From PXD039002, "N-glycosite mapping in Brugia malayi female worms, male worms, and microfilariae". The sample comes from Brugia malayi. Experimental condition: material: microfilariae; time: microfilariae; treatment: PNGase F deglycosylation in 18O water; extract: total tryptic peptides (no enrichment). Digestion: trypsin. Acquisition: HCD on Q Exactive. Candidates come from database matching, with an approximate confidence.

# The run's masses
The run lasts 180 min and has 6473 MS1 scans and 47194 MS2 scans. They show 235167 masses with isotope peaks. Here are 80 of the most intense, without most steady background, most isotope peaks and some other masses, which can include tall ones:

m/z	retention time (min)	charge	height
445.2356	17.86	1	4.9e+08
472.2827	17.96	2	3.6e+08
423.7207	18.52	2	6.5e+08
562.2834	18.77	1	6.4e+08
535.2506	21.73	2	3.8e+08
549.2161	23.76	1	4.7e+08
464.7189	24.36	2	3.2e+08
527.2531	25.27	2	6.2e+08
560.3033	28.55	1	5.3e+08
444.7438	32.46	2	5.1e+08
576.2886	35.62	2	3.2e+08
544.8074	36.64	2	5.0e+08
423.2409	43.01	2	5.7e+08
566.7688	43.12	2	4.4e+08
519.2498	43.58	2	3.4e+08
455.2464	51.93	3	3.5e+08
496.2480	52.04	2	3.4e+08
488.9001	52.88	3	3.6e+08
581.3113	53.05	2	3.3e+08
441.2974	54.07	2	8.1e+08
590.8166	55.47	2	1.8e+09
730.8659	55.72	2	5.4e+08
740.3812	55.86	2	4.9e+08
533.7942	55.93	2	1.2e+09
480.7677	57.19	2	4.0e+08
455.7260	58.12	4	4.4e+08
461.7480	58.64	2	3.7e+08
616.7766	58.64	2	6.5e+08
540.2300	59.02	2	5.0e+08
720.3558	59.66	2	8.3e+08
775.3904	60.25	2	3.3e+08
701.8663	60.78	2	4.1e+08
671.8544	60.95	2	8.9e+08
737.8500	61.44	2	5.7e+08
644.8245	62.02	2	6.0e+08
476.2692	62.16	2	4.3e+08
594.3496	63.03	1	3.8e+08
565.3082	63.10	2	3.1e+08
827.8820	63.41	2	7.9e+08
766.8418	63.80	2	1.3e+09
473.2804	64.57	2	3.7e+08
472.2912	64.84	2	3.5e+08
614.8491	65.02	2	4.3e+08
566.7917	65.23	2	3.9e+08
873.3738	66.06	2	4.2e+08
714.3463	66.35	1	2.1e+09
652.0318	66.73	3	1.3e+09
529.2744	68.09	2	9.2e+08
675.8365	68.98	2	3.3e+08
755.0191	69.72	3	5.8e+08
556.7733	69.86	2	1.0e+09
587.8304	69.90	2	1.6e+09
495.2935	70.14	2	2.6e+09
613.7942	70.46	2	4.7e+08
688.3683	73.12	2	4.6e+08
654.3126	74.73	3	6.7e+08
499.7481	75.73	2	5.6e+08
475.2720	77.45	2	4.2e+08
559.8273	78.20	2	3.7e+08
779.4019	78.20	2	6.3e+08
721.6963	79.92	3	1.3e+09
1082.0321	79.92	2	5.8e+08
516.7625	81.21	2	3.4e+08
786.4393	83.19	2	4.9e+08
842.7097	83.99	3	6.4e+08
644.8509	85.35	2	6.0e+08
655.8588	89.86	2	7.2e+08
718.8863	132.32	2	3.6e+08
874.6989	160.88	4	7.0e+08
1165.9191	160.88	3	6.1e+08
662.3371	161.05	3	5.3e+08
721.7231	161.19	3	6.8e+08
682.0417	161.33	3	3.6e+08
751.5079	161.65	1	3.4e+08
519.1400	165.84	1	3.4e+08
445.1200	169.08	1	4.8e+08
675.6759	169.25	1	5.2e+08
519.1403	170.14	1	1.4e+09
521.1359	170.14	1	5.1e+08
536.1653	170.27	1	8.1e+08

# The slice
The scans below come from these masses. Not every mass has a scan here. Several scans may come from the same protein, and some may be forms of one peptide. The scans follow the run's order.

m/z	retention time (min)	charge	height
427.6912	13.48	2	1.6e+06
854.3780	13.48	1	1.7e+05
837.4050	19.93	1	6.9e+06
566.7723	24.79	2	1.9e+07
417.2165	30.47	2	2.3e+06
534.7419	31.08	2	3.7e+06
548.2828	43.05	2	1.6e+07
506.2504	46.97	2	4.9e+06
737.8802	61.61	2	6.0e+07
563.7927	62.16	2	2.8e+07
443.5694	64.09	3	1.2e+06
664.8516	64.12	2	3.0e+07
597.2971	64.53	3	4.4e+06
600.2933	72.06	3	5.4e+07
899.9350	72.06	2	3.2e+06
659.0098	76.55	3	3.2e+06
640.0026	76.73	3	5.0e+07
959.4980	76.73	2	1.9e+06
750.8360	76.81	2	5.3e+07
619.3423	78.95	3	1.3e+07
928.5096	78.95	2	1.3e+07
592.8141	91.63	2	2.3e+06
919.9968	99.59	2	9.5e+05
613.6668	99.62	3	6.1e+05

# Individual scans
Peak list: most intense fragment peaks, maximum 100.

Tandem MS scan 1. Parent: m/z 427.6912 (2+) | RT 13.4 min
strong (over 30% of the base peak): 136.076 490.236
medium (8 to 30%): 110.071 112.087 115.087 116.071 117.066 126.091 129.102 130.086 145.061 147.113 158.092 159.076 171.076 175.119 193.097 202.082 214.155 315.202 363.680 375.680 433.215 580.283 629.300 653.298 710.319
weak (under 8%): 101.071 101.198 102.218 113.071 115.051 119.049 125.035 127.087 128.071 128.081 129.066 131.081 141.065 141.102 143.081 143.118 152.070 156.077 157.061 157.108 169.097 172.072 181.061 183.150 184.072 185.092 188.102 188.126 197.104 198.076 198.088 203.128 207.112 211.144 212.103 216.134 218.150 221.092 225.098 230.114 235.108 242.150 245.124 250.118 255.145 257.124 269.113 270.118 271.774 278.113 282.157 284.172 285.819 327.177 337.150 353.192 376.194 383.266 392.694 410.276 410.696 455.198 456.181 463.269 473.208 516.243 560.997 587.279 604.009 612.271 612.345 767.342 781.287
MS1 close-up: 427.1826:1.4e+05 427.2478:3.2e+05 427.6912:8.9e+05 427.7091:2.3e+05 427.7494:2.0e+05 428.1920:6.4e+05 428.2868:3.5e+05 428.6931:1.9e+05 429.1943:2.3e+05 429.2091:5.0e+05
Ions assigned:
175.119 → y1 +R
376.194 → y4 +GGS
433.215 → y5 +G
490.236 → y6 +G
653.298 → y7 +Y
710.319 → y8 +G
767.342 → y9 +G
145.061 → b2 +SG
202.082 → b3 +G
157.108 → y1-H2O
158.092 → y1-NH3
245.124 → y2-NH3
473.208 → y6-NH3
184.072 → b3-H2O
117.066 → a2
115.051 → GG internal
172.072 → GGG internal
193.097 → GY-CO internal
221.092 → GY internal
278.113 → GGY internal
112.087 → imm(R-NH3)
136.076 → imm(Y)
Best candidate: SGGYGGGGSR, 99%
Source protein: Bm12845, isoform a (Bm12845, A0A0J9Y4H7)

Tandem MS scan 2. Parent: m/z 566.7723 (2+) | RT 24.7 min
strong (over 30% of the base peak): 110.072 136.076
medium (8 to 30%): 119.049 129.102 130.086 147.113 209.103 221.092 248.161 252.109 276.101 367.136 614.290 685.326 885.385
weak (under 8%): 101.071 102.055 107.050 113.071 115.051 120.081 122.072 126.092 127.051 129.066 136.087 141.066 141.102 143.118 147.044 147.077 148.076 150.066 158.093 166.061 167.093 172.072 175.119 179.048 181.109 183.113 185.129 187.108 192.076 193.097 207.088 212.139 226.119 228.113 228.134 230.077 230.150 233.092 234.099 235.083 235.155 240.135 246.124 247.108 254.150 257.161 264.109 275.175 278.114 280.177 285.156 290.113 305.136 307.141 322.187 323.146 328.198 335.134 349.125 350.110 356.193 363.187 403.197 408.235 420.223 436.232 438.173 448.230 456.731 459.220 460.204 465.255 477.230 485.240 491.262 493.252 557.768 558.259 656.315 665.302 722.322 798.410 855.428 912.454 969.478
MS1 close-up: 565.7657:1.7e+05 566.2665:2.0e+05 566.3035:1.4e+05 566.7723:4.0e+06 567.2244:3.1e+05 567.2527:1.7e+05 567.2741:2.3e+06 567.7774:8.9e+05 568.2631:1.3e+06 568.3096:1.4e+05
Ions assigned:
147.113 → y1 +K
248.161 → y2 +T
363.187 → y3 +D
477.230 → y4 +N
614.290 → y5 +H
685.326 → y6 +A
798.410 → y7 +L
855.428 → y8 +G
912.454 → y9 +G
456.731 → y9²⁺
969.478 → y10 +G
485.240 → y10²⁺
221.092 → b2 +YG
278.114 → b3 +G
335.134 → b4 +G
656.315 → b7 +LAH
885.385 → b9 +ND
129.102 → y1-H2O
130.086 → y1-NH3
230.150 → y2-H2O
459.220 → y4-H2O
460.204 → y4-NH3
193.097 → a2
307.141 → a4
557.768 → parent-H2O²⁺
558.259 → parent-NH3²⁺
115.051 → GG internal
172.072 → GGG internal
181.109 → AH-CO internal
185.129 → LA internal
209.103 → AH internal
228.134 → GGL internal
230.077 → ND internal
252.109 → HN internal
285.156 → GGGL internal
322.187 → LAH internal
323.146 → AHN internal
367.136 → HND internal
436.232 → LAHN internal
438.173 → AHND internal
110.072 → imm(H)
136.076 → imm(Y)
Best candidate: YGGGLAHNDTK, 99%
Source protein: Bm9837, isoform b (Bm9837, A0A4E9FLR2)

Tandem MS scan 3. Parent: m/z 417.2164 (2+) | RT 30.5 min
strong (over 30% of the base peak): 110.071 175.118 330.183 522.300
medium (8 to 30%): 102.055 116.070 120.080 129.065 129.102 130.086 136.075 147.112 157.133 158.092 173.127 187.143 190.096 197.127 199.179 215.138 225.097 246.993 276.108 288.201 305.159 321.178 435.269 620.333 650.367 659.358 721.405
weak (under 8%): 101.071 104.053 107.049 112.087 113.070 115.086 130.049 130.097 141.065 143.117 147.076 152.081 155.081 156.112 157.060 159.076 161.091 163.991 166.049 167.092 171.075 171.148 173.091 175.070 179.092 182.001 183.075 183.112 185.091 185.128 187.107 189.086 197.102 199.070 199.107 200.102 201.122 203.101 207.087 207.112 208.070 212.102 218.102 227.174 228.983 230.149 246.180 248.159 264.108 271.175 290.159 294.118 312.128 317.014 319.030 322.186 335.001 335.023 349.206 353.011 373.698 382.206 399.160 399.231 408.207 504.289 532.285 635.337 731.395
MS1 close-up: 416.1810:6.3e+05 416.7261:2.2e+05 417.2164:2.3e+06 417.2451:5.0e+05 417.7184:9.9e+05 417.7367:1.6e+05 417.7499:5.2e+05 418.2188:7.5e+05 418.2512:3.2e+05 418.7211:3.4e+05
Ions assigned:
175.118 → y1 +R
322.186 → y2 +F
435.269 → y3 +L
522.300 → y4 +S
659.358 → y5 +H
330.183 → y5²⁺
373.698 → y6²⁺ +S
175.070 → b2 +SS
312.128 → b3 +H
399.160 → b4 +S
158.092 → y1-NH3
305.159 → y2-NH3
504.289 → y4-H2O
321.178 → y5-H2O²⁺
157.060 → b2-H2O
294.118 → b3-H2O
147.076 → a2
408.207 → parent-H2O²⁺
173.127 → SL-CO internal
183.112 → SL-H2O internal
197.102 → SH-CO internal
201.122 → SL internal
207.087 → SH-H2O internal
225.097 → SH internal
110.071 → imm(H)
112.087 → imm(R-NH3)
120.080 → imm(F)
Best candidate: SSHSLFR, 99%
Source protein: Bm9837, isoform b (Bm9837, A0A4E9FLR2)

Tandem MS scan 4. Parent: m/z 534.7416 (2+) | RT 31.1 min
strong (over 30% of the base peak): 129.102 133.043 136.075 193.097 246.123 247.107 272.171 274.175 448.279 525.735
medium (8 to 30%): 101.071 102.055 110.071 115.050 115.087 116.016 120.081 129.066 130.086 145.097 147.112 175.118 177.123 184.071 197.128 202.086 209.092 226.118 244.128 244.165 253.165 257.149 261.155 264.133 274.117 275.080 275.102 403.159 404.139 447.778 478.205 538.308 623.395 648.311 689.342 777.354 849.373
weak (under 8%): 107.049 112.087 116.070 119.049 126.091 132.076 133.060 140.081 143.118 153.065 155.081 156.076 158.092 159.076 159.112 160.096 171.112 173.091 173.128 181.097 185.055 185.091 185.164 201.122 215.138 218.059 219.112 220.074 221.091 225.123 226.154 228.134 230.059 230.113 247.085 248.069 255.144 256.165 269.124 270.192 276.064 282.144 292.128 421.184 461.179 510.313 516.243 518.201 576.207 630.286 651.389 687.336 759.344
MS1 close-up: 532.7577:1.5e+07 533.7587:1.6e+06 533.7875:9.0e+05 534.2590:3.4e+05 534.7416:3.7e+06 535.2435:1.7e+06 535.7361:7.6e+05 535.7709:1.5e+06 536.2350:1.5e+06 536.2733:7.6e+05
Ions assigned:
147.112 → y1 +K
261.155 → y2 +N
421.184 → y3 +C(cam)
478.205 → y4 +G
777.354 → y7 +ELG
292.128 → b2 +QY
129.102 → y1-H2O
130.086 → y1-NH3
244.128 → y2-NH3
461.179 → y4-NH3
518.201 → y5-NH3
759.344 → y7-H2O
274.117 → b2-H2O
275.102 → b2-NH3
403.159 → b3-H2O
404.139 → b3-NH3
516.243 → b4-H2O
630.286 → b6-H2O
101.071 → a1
264.133 → a2
525.735 → parent-H2O²⁺
228.134 → LGG internal
275.080 → GGC(cam) internal
102.055 → imm(E)
133.043 → imm(C(cam))
136.075 → imm(Y)
Best candidate: QYELGGC(cam)NK, 99%
Source protein: Bm12845, isoform a (Bm12845, A0A0J9Y4H7)

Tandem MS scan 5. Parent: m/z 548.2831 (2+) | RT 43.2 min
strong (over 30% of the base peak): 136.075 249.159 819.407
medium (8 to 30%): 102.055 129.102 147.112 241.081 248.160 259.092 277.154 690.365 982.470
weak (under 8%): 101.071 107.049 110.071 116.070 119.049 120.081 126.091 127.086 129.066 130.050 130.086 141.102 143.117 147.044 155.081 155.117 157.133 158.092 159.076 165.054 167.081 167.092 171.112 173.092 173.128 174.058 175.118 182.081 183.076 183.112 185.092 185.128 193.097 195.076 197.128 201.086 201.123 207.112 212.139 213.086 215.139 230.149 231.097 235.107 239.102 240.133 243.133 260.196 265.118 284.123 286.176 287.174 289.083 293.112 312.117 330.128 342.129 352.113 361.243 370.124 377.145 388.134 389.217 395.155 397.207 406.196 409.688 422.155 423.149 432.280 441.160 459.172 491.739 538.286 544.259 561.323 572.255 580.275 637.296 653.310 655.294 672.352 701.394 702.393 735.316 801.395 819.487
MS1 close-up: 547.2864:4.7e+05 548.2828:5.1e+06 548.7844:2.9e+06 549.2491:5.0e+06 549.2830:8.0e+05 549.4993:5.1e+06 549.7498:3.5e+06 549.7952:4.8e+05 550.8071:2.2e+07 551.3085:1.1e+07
Ions assigned:
147.112 → y1 +K
248.160 → y2 +T
361.243 → y3 +I
432.280 → y4 +A
561.323 → y5 +E
690.365 → y6 +E
819.407 → y7 +E
982.470 → y8 +Y
491.739 → y8²⁺
277.154 → b2 +LY
406.196 → b3 +E
735.316 → b6 +EEA
129.102 → y1-H2O
130.086 → y1-NH3
230.149 → y2-H2O
672.352 → y6-H2O
801.395 → y7-H2O
249.159 → a2
157.133 → AI-CO internal
173.092 → EA-CO internal
183.076 → EA-H2O internal
185.128 → AI internal
197.128 → IT-H2O internal
201.086 → EA internal
215.139 → IT internal
231.097 → EE-CO internal
241.081 → EE-H2O internal
259.092 → EE internal
265.118 → YE-CO internal
286.176 → AIT internal
293.112 → YE internal
312.117 → EEA-H2O internal
330.128 → EEA internal
370.124 → EEE-H2O internal
388.134 → EEE internal
422.155 → YEE internal
459.172 → EEEA internal
102.055 → imm(E)
136.075 → imm(Y)
Best candidate: LYEEEAITK, 99%
Source protein: Transaldolase (bma-tald-1, A0A0K0IZT0)

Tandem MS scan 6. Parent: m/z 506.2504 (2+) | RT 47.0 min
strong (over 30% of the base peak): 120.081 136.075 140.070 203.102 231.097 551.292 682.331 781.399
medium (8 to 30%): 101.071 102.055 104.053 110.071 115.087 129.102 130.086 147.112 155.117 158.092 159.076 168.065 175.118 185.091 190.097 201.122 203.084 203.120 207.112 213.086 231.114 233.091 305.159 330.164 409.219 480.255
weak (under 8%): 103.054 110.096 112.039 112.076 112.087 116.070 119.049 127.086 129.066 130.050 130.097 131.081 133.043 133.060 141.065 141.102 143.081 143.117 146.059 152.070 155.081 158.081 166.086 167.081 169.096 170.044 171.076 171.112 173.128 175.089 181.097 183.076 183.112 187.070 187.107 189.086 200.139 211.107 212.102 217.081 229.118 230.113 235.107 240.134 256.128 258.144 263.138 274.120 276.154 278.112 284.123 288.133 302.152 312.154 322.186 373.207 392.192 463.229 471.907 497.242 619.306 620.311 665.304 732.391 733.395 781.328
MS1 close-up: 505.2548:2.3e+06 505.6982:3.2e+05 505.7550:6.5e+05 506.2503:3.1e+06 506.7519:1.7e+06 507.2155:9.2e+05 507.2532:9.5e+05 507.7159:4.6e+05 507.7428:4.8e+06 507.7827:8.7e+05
Ions assigned:
175.118 → y1 +R
322.186 → y2 +F
409.219 → y3 +S
480.255 → y4 +A
551.292 → y5 +A
682.331 → y6 +M
781.399 → y7 +V
231.097 → b2 +TE
330.164 → b3 +V
158.092 → y1-NH3
305.159 → y2-NH3
392.192 → y3-NH3
463.229 → y4-NH3
665.304 → y6-NH3
213.086 → b2-H2O
312.154 → b3-H2O
203.102 → a2
497.242 → parent-H2O²⁺
115.087 → AA-CO internal
131.081 → AS-CO internal
141.065 → AS-H2O internal
143.081 → AA internal
159.076 → AS internal
175.089 → MA-CO internal
201.122 → EV-CO internal
203.084 → MA internal
203.120 → VM-CO internal
207.112 → SF-CO internal
211.107 → EV-H2O internal
212.102 → AAS-H2O internal
229.118 → EV internal
230.113 → AAS internal
231.114 → VM internal
235.107 → SF internal
274.120 → MAA internal
302.152 → VMA internal
102.055 → imm(E)
104.053 → imm(M)
112.087 → imm(R-NH3)
120.081 → imm(F)
Best candidate: TEVMAASFR, 99%
Source protein: Transaldolase (bma-tald-1, A0A0K0IZT0)

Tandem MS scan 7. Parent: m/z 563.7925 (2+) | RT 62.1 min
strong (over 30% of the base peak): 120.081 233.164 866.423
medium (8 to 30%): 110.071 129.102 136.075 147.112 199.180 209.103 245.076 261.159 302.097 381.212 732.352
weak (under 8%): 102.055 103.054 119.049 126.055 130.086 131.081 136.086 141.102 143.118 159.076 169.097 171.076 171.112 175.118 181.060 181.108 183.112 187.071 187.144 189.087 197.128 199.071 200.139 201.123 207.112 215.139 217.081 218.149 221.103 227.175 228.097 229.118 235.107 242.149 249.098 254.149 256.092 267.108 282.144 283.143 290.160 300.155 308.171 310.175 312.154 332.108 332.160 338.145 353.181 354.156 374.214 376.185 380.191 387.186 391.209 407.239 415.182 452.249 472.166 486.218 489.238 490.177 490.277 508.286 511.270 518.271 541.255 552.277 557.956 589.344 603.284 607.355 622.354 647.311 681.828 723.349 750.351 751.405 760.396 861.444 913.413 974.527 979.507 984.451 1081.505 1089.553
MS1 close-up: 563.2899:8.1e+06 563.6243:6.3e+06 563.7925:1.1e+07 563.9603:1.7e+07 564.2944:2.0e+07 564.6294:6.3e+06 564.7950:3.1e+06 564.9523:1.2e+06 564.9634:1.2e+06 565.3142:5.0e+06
Ions assigned:
147.112 → y1 +K
218.149 → y2 +A
381.212 → y3 +Y
452.249 → y4 +A
622.354 → y6 +GI
866.423 → y8 +DE
979.507 → y9 +L
261.159 → b2 +FL
376.185 → b3 +D
129.102 → y1-H2O
130.086 → y1-NH3
200.139 → y2-H2O
201.123 → y2-NH3
233.164 → a2
143.118 → GI-CO internal
159.076 → EG-CO internal
171.112 → GI internal
187.071 → EG internal
207.112 → AY-CO internal
217.081 → DE-CO internal
229.118 → LD internal
235.107 → AY internal
242.149 → GIA internal
245.076 → DE internal
282.144 → EGI-H2O internal
300.155 → EGI internal
302.097 → DEG internal
415.182 → LDEG internal
102.055 → imm(E)
120.081 → imm(F)
136.075 → imm(Y)
Best candidate: FLDEGIAYAK, 99%
Source protein: Transaldolase (bma-tald-1, A0A0K0IZT0)
Looks chimeric with: HAVVTVPAYFNDAQR (3+, m/z 563.29): y1 175.118, b2 209.103, b3 308.171, y3 374.214, b4 407.239, y4 489.238, b5 508.286, y5 603.284, b6 607.355, y6 750.351, y7 913.413, y8 984.451, y9 1081.505

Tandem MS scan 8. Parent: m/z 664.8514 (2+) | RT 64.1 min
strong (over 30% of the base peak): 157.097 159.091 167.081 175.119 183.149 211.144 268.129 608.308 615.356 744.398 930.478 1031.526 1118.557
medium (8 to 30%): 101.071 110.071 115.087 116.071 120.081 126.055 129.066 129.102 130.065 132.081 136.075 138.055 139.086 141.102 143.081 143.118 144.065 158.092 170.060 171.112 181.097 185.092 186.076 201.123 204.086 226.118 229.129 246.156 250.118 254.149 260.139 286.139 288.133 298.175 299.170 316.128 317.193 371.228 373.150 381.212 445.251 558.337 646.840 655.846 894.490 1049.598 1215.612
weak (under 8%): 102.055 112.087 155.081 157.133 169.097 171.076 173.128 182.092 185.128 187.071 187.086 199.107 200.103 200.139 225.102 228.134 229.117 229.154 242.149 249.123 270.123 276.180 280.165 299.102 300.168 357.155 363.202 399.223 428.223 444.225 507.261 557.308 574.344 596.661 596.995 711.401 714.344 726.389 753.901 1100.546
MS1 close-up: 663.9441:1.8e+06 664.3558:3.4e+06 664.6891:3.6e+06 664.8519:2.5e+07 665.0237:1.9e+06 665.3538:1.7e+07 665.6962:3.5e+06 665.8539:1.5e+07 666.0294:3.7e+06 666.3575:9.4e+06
Ions assigned:
175.119 → y1 +R
246.156 → y2 +A
317.193 → y3 +A
445.251 → y4 +Q
558.337 → y5 +I
615.356 → y6 +G
744.398 → y7 +E
930.478 → y8 +W
1031.526 → y9 +T
1118.557 → y10 +S
1215.612 → y11 +P
608.308 → y11²⁺
211.144 → b2 +LP
298.175 → b3 +S
399.223 → b4 +T
714.344 → b6 +WE
158.092 → y1-NH3
229.129 → y2-NH3
300.168 → y3-NH3
428.223 → y4-NH3
726.389 → y7-H2O
507.261 → y9-H2O²⁺
1100.546 → y10-H2O
280.165 → b3-H2O
381.212 → b4-H2O
183.149 → a2
371.228 → a4
655.846 → parent-H2O²⁺
115.087 → AA-CO internal
143.081 → AA internal
143.118 → GI-CO internal
157.097 → PS-CO internal
167.081 → PS-H2O internal
171.112 → GI internal
185.092 → PS internal
187.071 → EG internal
200.103 → QA internal
242.149 → IQ internal
260.139 → TW-CO internal
268.129 → PST-H2O internal
270.123 → TW-H2O internal
286.139 → PST internal
288.133 → TW internal
299.170 → GIQ internal
316.128 → WE internal
373.150 → WEG internal
101.071 → imm(Q)
102.055 → imm(E)
112.087 → imm(R-NH3)
159.091 → imm(W)
Best candidate: LPSTWEGIQAAR, 99%
Source protein: Transaldolase (bma-tald-1, A0A0K0IZT0)

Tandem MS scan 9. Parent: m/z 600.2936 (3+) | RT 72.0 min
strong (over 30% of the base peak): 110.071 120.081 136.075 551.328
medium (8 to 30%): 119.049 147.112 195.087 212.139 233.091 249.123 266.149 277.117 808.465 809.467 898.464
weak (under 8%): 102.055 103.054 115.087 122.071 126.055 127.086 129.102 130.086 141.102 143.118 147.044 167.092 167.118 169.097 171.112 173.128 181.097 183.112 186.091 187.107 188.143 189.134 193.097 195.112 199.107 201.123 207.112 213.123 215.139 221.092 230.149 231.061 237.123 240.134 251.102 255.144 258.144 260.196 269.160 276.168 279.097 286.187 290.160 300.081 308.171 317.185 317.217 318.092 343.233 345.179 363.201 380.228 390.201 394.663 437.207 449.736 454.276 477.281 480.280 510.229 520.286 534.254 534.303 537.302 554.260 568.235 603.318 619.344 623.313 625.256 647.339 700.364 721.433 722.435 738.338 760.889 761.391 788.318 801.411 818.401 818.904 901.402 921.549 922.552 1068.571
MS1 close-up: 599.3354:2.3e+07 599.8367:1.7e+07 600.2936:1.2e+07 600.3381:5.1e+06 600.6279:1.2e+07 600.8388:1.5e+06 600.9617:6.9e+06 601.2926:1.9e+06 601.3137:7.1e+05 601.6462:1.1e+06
Ions assigned:
147.112 → y1 +K
260.196 → y2 +I
317.217 → y3 +G
480.280 → y4 +Y
537.302 → y5 +G
700.364 → y6 +Y
801.411 → y7 +T
898.464 → y8 +P
449.736 → y8²⁺
1068.571 → y10 +GI
603.318 → y11²⁺ +H
760.889 → y14²⁺ +DSI
818.401 → y15²⁺ +D
279.097 → b2 +YD
788.318 → b7
394.663 → b7²⁺
901.402 → b8 +I
129.102 → y1-H2O
130.086 → y1-NH3
251.102 → a2
300.081 → DDS-H2O internal
308.171 → IHG internal
318.092 → DDS internal
110.071 → imm(H)
136.075 → imm(Y)
761.391 → y14²⁺ 13C
818.904 → y15²⁺ 13C
Best candidate: YDDSIHGIPTYGYGIK, 99%
Source protein: Bm9837, isoform b (Bm9837, A0A4E9FLR2)

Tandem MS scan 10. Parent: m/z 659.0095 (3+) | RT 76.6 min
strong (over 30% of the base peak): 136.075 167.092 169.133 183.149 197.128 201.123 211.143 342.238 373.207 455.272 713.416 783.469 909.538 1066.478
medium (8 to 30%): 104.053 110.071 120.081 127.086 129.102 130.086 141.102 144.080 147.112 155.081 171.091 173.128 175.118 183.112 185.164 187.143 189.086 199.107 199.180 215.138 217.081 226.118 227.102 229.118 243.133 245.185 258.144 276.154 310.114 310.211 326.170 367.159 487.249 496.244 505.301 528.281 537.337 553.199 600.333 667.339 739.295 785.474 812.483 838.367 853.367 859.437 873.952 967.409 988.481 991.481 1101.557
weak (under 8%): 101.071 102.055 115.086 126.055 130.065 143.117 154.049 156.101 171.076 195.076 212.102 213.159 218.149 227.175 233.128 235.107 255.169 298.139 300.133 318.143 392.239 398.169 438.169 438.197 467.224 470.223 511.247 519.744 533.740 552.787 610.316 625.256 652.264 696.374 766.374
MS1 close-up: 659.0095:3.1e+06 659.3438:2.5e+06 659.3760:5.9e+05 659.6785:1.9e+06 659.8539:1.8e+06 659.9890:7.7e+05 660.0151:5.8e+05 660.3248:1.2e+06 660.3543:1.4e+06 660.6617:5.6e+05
Ions assigned:
147.112 → y1 +K
276.154 → y2 +E
373.207 → y3 +P
487.249 → y4 +N
600.333 → y5 +L
713.416 → y6 +I
812.483 → y7 +V
909.538 → y8 +P
455.272 → y8²⁺
873.952 → y15²⁺
229.118 → b2 +DL
853.367 → b7
967.409 → b8 +N
1066.478 → b9 +V
533.740 → b9²⁺
129.102 → y1-H2O
130.086 → y1-NH3
258.144 → y2-H2O
470.223 → y4-NH3
298.139 → b3-H2O
201.123 → a2
310.211 → PVI internal
438.169 → H(cam)EN internal
537.337 → PVILN internal
553.199 → DH(cam)EN internal
102.055 → imm(E)
110.071 → imm(H)
Best candidate: DLSVDH(cam)ENVPVILNPEK, 65%
Source protein: Transaldolase (bma-tald-1, A0A0K0IZT0), if the peptide is right

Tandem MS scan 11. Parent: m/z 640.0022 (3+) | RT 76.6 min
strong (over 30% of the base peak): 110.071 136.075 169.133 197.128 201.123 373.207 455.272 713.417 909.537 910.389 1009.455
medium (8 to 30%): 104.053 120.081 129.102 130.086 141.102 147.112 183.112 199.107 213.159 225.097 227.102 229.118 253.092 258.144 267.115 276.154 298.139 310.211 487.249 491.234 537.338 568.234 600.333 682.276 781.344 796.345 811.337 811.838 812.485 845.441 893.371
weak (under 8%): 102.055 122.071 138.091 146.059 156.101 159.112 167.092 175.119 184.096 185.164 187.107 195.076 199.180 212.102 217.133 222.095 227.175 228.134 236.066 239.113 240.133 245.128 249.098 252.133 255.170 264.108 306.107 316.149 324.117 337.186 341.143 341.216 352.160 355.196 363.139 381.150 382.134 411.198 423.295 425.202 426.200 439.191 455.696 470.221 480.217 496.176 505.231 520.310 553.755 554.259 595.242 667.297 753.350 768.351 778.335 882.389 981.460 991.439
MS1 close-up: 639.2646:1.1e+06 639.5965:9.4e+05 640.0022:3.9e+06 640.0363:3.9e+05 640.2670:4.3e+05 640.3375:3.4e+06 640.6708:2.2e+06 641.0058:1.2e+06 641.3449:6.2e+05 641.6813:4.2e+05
Ions assigned:
147.112 → y1 +K
276.154 → y2 +E
373.207 → y3 +P
187.107 → y3²⁺
487.249 → y4 +N
600.333 → y5 +L
713.417 → y6 +I
812.485 → y7 +V
909.537 → y8 +P
455.272 → y8²⁺
845.441 → y15²⁺
229.118 → b2 +DL
316.149 → b3 +S
667.297 → b6 +VDH
796.345 → b7 +E
910.389 → b8 +N
455.696 → b8²⁺
1009.455 → b9 +V
505.231 → b9²⁺
553.755 → b10²⁺ +P
129.102 → y1-H2O
130.086 → y1-NH3
258.144 → y2-H2O
355.196 → y3-H2O
470.221 → y4-NH3
298.139 → b3-H2O
778.335 → b7-H2O
991.439 → b9-H2O
201.123 → a2
768.351 → a7
882.389 → a8
981.460 → a9
169.133 → VP-CO internal
185.164 → VI-CO internal
197.128 → VP internal
199.107 → PE-CO internal
199.180 → IL-CO internal
212.102 → NP internal
213.159 → VI internal
225.097 → DH-CO internal
227.102 → PE internal
227.175 → IL internal
228.134 → LN internal
253.092 → DH internal
310.211 → PVI internal
341.143 → NPE internal
341.216 → ILN internal
352.160 → VDH internal
363.139 → HEN-H2O internal
381.150 → HEN internal
382.134 → DHE internal
423.295 → PVIL internal
439.191 → SVDH internal
480.217 → HENV internal
496.176 → DHEN internal
537.338 → PVILN internal
102.055 → imm(E)
110.071 → imm(H)
554.259 → b10²⁺ 13C
Best candidate: DLSVDHENVPVILNPEK, 99%
Source protein: Transaldolase (bma-tald-1, A0A0K0IZT0)

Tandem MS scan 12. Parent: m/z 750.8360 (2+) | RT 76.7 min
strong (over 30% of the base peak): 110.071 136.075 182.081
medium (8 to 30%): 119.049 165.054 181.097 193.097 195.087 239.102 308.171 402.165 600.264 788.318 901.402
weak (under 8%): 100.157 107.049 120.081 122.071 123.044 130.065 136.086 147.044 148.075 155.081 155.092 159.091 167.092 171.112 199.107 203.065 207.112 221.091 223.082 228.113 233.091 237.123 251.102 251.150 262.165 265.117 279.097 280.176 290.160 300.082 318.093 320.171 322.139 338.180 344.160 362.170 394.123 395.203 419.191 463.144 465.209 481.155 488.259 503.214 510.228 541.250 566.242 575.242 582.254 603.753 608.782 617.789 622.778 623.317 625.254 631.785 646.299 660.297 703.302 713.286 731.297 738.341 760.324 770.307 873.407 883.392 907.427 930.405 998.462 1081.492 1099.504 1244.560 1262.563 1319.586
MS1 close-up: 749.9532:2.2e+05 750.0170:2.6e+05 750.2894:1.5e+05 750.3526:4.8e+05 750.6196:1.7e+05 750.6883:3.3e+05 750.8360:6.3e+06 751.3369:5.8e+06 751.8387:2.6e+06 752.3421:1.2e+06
Relative to scan 9, the neutral mass is about 298.20 Da lighter. Recurring here: scan 9's b2, b7 and b8. Shifted by that mass: scan 9's y4 to 182.081 (y1 here), y5 to 239.102 (y2 here), y6 to 402.165 (y3 here), y7 to 503.214 (y4 here), y8 to 600.264 (y5 here).
Ions assigned:
182.081 → y1 +Y
239.102 → y2 +G
402.165 → y3 +Y
503.214 → y4 +T
600.264 → y5 +P
907.427 → y8 +HGI
279.097 → b2 +YD
394.123 → b3 +D
481.155 → b4 +S
731.297 → b6 +IH
788.318 → b7 +G
901.402 → b8 +I
998.462 → b9 +P
1099.504 → b10 +T
1262.563 → b11 +Y
631.785 → b11²⁺
1319.586 → b12 +G
660.297 → b12²⁺
221.091 → y2-H2O
582.254 → y5-H2O
463.144 → b4-H2O
713.286 → b6-H2O
770.307 → b7-H2O
883.392 → b8-H2O
1081.492 → b10-H2O
541.250 → b10-H2O²⁺
1244.560 → b11-H2O
622.778 → b11-H2O²⁺
251.102 → a2
703.302 → a6
760.324 → a7
873.407 → a8
167.092 → HG-CO internal
171.112 → GI internal
181.097 → PT-H2O internal
195.087 → HG internal
199.107 → PT internal
203.065 → DS internal
237.123 → TY-CO internal
251.150 → IH internal
265.117 → TY internal
300.082 → DDS-H2O internal
308.171 → IHG internal
318.093 → DDS internal
320.171 → SIH-H2O internal
322.139 → TYG internal
338.180 → SIH internal
344.160 → PTY-H2O internal
362.170 → PTY internal
395.203 → SIHG internal
419.191 → PTYG internal
110.071 → imm(H)
136.075 → imm(Y)
Best candidate: YDDSIHGIPTYGY, 99%
Source protein: Bm9837, isoform b (Bm9837, A0A4E9FLR2)

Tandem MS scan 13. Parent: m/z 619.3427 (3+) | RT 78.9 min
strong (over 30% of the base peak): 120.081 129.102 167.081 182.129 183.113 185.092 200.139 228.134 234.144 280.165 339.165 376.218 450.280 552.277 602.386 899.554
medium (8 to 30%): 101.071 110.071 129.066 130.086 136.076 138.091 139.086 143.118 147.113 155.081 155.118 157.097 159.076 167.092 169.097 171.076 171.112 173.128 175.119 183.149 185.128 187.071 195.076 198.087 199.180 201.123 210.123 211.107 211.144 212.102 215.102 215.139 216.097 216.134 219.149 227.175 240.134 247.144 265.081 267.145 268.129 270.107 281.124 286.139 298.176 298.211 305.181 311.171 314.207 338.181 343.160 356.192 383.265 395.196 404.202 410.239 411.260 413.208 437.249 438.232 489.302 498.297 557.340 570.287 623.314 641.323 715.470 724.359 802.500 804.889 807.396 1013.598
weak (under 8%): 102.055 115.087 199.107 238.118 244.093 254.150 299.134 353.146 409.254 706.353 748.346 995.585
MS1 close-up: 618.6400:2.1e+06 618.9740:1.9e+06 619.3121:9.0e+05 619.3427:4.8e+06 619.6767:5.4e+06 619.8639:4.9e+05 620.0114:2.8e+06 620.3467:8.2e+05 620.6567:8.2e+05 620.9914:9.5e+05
Ions assigned:
147.113 → y1 +K
234.144 → y2 +S
305.181 → y3 +A
376.218 → y4 +A
489.302 → y5 +L
602.386 → y6 +L
715.470 → y7 +I
802.500 → y8 +S
899.554 → y9 +P
450.280 → y9²⁺
1013.598 → y10 +N
228.134 → b2 +QV
356.192 → b4 +GA
570.287 → b6 +VD
641.323 → b7 +A
129.102 → y1-H2O
130.086 → y1-NH3
216.134 → y2-H2O
995.585 → y10-H2O
498.297 → y10-H2O²⁺
210.123 → b2-H2O
211.107 → b2-NH3
267.145 → b3-H2O
268.129 → b3-NH3
338.181 → b4-H2O
339.165 → b4-NH3
437.249 → b5-H2O
438.232 → b5-NH3
552.277 → b6-H2O
623.314 → b7-H2O
724.359 → b8-H2O
101.071 → a1
200.139 → a2
129.066 → GA internal
143.118 → AV-CO internal
157.097 → VG internal
159.076 → AS internal
167.081 → PS-H2O internal
171.112 → AV internal
173.128 → SI-CO internal
183.113 → SI-H2O internal
185.092 → PS internal
185.128 → LA internal
187.071 → DA internal
198.087 → TN-H2O internal
199.180 → IL-CO internal
201.123 → SI internal
212.102 → NP internal
215.102 → VD internal
216.097 → TN internal
227.175 → IL internal
280.165 → PSI-H2O internal
281.124 → NPS-H2O internal
286.139 → AVD internal
298.176 → PSI internal
298.211 → LLA internal
299.134 → NPS internal
314.207 → SIL internal
343.160 → GAVD internal
411.260 → PSIL internal
Best candidate: QVGAVDATTNPSILLAASK, 99%
Source protein: Transaldolase (bma-tald-1, A0A0K0IZT0)

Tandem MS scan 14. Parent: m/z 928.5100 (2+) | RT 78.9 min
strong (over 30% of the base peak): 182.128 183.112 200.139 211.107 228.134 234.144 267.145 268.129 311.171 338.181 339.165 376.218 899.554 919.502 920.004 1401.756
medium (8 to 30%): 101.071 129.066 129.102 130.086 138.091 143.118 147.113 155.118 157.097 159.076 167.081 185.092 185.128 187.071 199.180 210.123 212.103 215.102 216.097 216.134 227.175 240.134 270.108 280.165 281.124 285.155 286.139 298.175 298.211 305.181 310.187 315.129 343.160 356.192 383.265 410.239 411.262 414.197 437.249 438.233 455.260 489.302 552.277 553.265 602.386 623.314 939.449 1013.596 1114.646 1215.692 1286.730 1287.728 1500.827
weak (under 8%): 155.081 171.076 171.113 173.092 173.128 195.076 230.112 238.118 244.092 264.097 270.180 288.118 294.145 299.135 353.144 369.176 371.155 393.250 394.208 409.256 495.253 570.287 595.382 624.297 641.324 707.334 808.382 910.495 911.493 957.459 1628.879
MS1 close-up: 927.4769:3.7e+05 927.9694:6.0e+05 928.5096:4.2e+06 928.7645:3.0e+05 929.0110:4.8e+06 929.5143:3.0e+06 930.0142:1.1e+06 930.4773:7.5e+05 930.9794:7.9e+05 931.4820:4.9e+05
The same neutral mass as scan 13, at another charge and at about the same time. The peaks in common include scan 13's y1, y2, y3, y4, y5, y6, y9 and y10.
Ions assigned:
147.113 → y1 +K
234.144 → y2 +S
305.181 → y3 +A
376.218 → y4 +A
489.302 → y5 +L
602.386 → y6 +L
899.554 → y9 +PSI
1013.596 → y10 +N
1114.646 → y11 +T
1215.692 → y12 +T
1286.730 → y13 +A
1401.756 → y14 +D
1500.827 → y15 +V
1628.879 → y17 +GA
228.134 → b2 +QV
285.155 → b3 +G
356.192 → b4 +A
455.260 → b5 +V
570.287 → b6 +D
641.324 → b7 +A
957.459 → b10 +TTN
129.102 → y1-H2O
130.086 → y1-NH3
216.134 → y2-H2O
210.123 → b2-H2O
211.107 → b2-NH3
267.145 → b3-H2O
268.129 → b3-NH3
338.181 → b4-H2O
339.165 → b4-NH3
437.249 → b5-H2O
438.233 → b5-NH3
552.277 → b6-H2O
553.265 → b6-NH3
623.314 → b7-H2O
624.297 → b7-NH3
939.449 → b10-H2O
101.071 → a1
200.139 → a2
919.502 → parent-H2O²⁺
129.066 → GA internal
143.118 → AV-CO internal
155.081 → AT-H2O internal
157.097 → VG internal
159.076 → AS internal
167.081 → PS-H2O internal
171.113 → AV internal
173.092 → AT internal
185.092 → PS internal
185.128 → LA internal
187.071 → DA internal
199.180 → IL-CO internal
212.103 → NP internal
215.102 → VD internal
216.097 → TN internal
227.175 → IL internal
230.112 → AAS internal
270.108 → DAT-H2O internal
280.165 → PSI-H2O internal
281.124 → NPS-H2O internal
286.139 → AVD internal
288.118 → DAT internal
298.175 → PSI internal
298.211 → LLA internal
299.135 → NPS internal
343.160 → GAVD internal
411.262 → PSIL internal
414.197 → TTNP internal
595.382 → PSILLA internal
920.004 → parent-H2O²⁺ 13C
1287.728 → y13 13C
Best candidate: QVGAVDATTNPSILLAASK, 99%
Source protein: Transaldolase (bma-tald-1, A0A0K0IZT0)

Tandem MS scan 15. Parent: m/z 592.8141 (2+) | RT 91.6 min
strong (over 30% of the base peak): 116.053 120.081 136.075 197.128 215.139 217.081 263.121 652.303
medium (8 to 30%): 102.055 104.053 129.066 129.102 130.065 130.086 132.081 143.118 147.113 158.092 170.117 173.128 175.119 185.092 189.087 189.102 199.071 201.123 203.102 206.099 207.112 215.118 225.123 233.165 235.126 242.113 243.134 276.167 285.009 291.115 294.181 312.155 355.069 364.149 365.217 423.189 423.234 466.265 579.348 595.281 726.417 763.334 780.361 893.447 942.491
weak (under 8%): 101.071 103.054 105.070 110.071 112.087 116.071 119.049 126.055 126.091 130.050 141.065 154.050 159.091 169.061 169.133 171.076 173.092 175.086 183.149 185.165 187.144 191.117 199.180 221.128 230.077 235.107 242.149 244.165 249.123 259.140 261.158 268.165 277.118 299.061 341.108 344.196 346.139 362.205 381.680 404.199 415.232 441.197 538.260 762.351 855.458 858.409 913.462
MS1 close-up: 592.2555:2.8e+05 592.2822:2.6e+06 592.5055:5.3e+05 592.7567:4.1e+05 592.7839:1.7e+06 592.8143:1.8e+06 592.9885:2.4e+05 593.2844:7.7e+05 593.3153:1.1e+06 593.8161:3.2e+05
Ions assigned:
147.113 → y1 +K
294.181 → y2 +F
365.217 → y3 +A
466.265 → y4 +T
579.348 → y5 +L
726.417 → y6 +F
855.458 → y7 +E
942.491 → y8 +S
243.134 → b2 +EI
129.102 → y1-H2O
130.086 → y1-NH3
225.123 → b2-H2O
312.155 → b3-H2O
441.197 → b4-H2O
102.055 → a1
215.139 → a2
344.196 → FLT-H2O internal
346.139 → SEF-H2O internal
362.205 → FLT internal
364.149 → SEF internal
120.081 → imm(F)
Best candidate: EISEFLTAFK, 99%
Source protein: type I protein arginine methyltransferase (Bm10394, A0A0K0IN34)

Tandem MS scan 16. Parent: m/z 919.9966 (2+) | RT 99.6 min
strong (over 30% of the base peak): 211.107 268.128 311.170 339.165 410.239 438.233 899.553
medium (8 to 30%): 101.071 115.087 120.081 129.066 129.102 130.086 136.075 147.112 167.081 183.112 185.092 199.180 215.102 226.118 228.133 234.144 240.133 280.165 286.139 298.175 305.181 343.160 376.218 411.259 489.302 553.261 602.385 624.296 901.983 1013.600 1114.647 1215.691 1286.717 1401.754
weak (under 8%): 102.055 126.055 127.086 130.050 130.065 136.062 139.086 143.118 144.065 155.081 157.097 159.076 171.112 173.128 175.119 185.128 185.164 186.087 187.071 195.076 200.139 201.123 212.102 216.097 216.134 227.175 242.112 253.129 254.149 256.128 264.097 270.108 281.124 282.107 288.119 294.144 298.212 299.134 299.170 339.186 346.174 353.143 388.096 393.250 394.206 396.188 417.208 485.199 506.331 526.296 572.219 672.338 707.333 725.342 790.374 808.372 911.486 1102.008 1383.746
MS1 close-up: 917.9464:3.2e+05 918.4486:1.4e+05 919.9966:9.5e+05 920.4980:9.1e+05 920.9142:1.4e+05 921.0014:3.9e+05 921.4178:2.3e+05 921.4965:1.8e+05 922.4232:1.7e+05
Relative to scan 14, this peptide measures about 17.03 Da lighter. Recurring here: that scan's y5, y6, y9, y10, y11, y12, y13 and y14. Shifted by that mass: scan 14's b2 to 211.107, b3 to 268.128, b4 to 339.165, b5 to 438.233, b6 to 553.261.
Ions assigned:
147.112 → y1 +K
234.144 → y2 +S
305.181 → y3 +A
376.218 → y4 +A
489.302 → y5 +L
602.385 → y6 +L
899.553 → y9 +PSI
1013.600 → y10 +N
1114.647 → y11 +T
1215.691 → y12 +T
1286.717 → y13 +A
1401.754 → y14 +D
211.107 → b2 +(pyro)-QV
268.128 → b3 +G
339.165 → b4 +A
438.233 → b5 +V
553.261 → b6 +D
624.296 → b7 +A
725.342 → b8 +T
129.102 → y1-H2O
130.086 → y1-NH3
216.134 → y2-H2O
1383.746 → y14-H2O
707.333 → b8-H2O
183.112 → a2
240.133 → a3
311.170 → a4
410.239 → a5
911.486 → parent-NH3²⁺
129.066 → GA internal
143.118 → AV-CO internal
157.097 → VG internal
159.076 → AS internal
167.081 → PS-H2O internal
171.112 → AV internal
173.128 → SI-CO internal
185.092 → PS internal
185.128 → LA internal
187.071 → DA internal
199.180 → IL-CO internal
201.123 → SI internal
212.102 → NP internal
215.102 → VD internal
216.097 → TN internal
227.175 → IL internal
228.133 → VGA internal
270.108 → DAT-H2O internal
280.165 → PSI-H2O internal
281.124 → NPS-H2O internal
286.139 → AVD internal
288.119 → DAT internal
298.175 → PSI internal
298.212 → LLA internal
299.134 → NPS internal
343.160 → GAVD internal
411.259 → PSIL internal
101.071 → imm(Q)
Best candidate: (pyro)-QVGAVDATTNPSILLAASK, 99%
Source protein: Transaldolase (bma-tald-1, A0A0K0IZT0)

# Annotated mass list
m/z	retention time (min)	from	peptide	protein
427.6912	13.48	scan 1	SGGYGGGGSR	Bm12845, isoform a (A0A0J9Y4H7)
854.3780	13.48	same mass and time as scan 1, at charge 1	SGGYGGGGSR	Bm12845, isoform a (A0A0J9Y4H7)
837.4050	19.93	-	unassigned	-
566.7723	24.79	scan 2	YGGGLAHNDTK	Bm9837, isoform b (A0A4E9FLR2)
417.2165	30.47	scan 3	SSHSLFR	Bm9837, isoform b (A0A4E9FLR2)
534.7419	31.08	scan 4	QYELGGC(cam)NK	Bm12845, isoform a (A0A0J9Y4H7)
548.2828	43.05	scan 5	LYEEEAITK	bma-tald-1
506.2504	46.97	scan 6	TEVMAASFR	bma-tald-1
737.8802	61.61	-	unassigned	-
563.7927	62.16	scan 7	FLDEGIAYAK	bma-tald-1
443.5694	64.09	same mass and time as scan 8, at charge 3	LPSTWEGIQAAR	bma-tald-1
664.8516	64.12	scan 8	LPSTWEGIQAAR	bma-tald-1
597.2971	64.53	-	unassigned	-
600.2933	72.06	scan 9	YDDSIHGIPTYGYGIK	Bm9837, isoform b (A0A4E9FLR2)
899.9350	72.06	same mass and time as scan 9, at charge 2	YDDSIHGIPTYGYGIK	Bm9837, isoform b (A0A4E9FLR2)
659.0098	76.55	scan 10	DLSVDH(cam)ENVPVILNPEK (uncertain)	bma-tald-1, if the peptide is right
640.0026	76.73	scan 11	DLSVDHENVPVILNPEK	bma-tald-1
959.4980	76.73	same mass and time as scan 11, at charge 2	DLSVDHENVPVILNPEK	bma-tald-1
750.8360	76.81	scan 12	YDDSIHGIPTYGY	Bm9837, isoform b (A0A4E9FLR2)
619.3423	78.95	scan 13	QVGAVDATTNPSILLAASK	bma-tald-1
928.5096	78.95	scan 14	QVGAVDATTNPSILLAASK	bma-tald-1
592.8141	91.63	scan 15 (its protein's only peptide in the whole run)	EISEFLTAFK	type I protein arginine methyltransferase (A0A0K0IN34) (rests on one peptide)
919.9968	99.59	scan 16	(pyro)-QVGAVDATTNPSILLAASK	bma-tald-1
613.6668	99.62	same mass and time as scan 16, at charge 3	(pyro)-QVGAVDATTNPSILLAASK	bma-tald-1

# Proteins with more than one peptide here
- Scans 1 and 4: 2 peptides of Bm12845, isoform a (Bm12845, A0A0J9Y4H7). These scans cover residues 165-173 and 226-235 of its 247 residues.
- Scans 2, 3, 9 and 12: 4 peptides of Bm9837, isoform b (Bm9837, A0A4E9FLR2). These scans cover residues 10-25, 107-117 and 141-147 of its 202 residues.
- Scans 5, 6, 7, 8, 11, 13, 14 and 16: 6 peptides of Transaldolase (bma-tald-1, A0A0K0IZT0). These scans cover residues 26-44, 51-60, 120-128, 135-146, 223-231 and 254-270 of its 322 residues. Scan 10 may belong here too.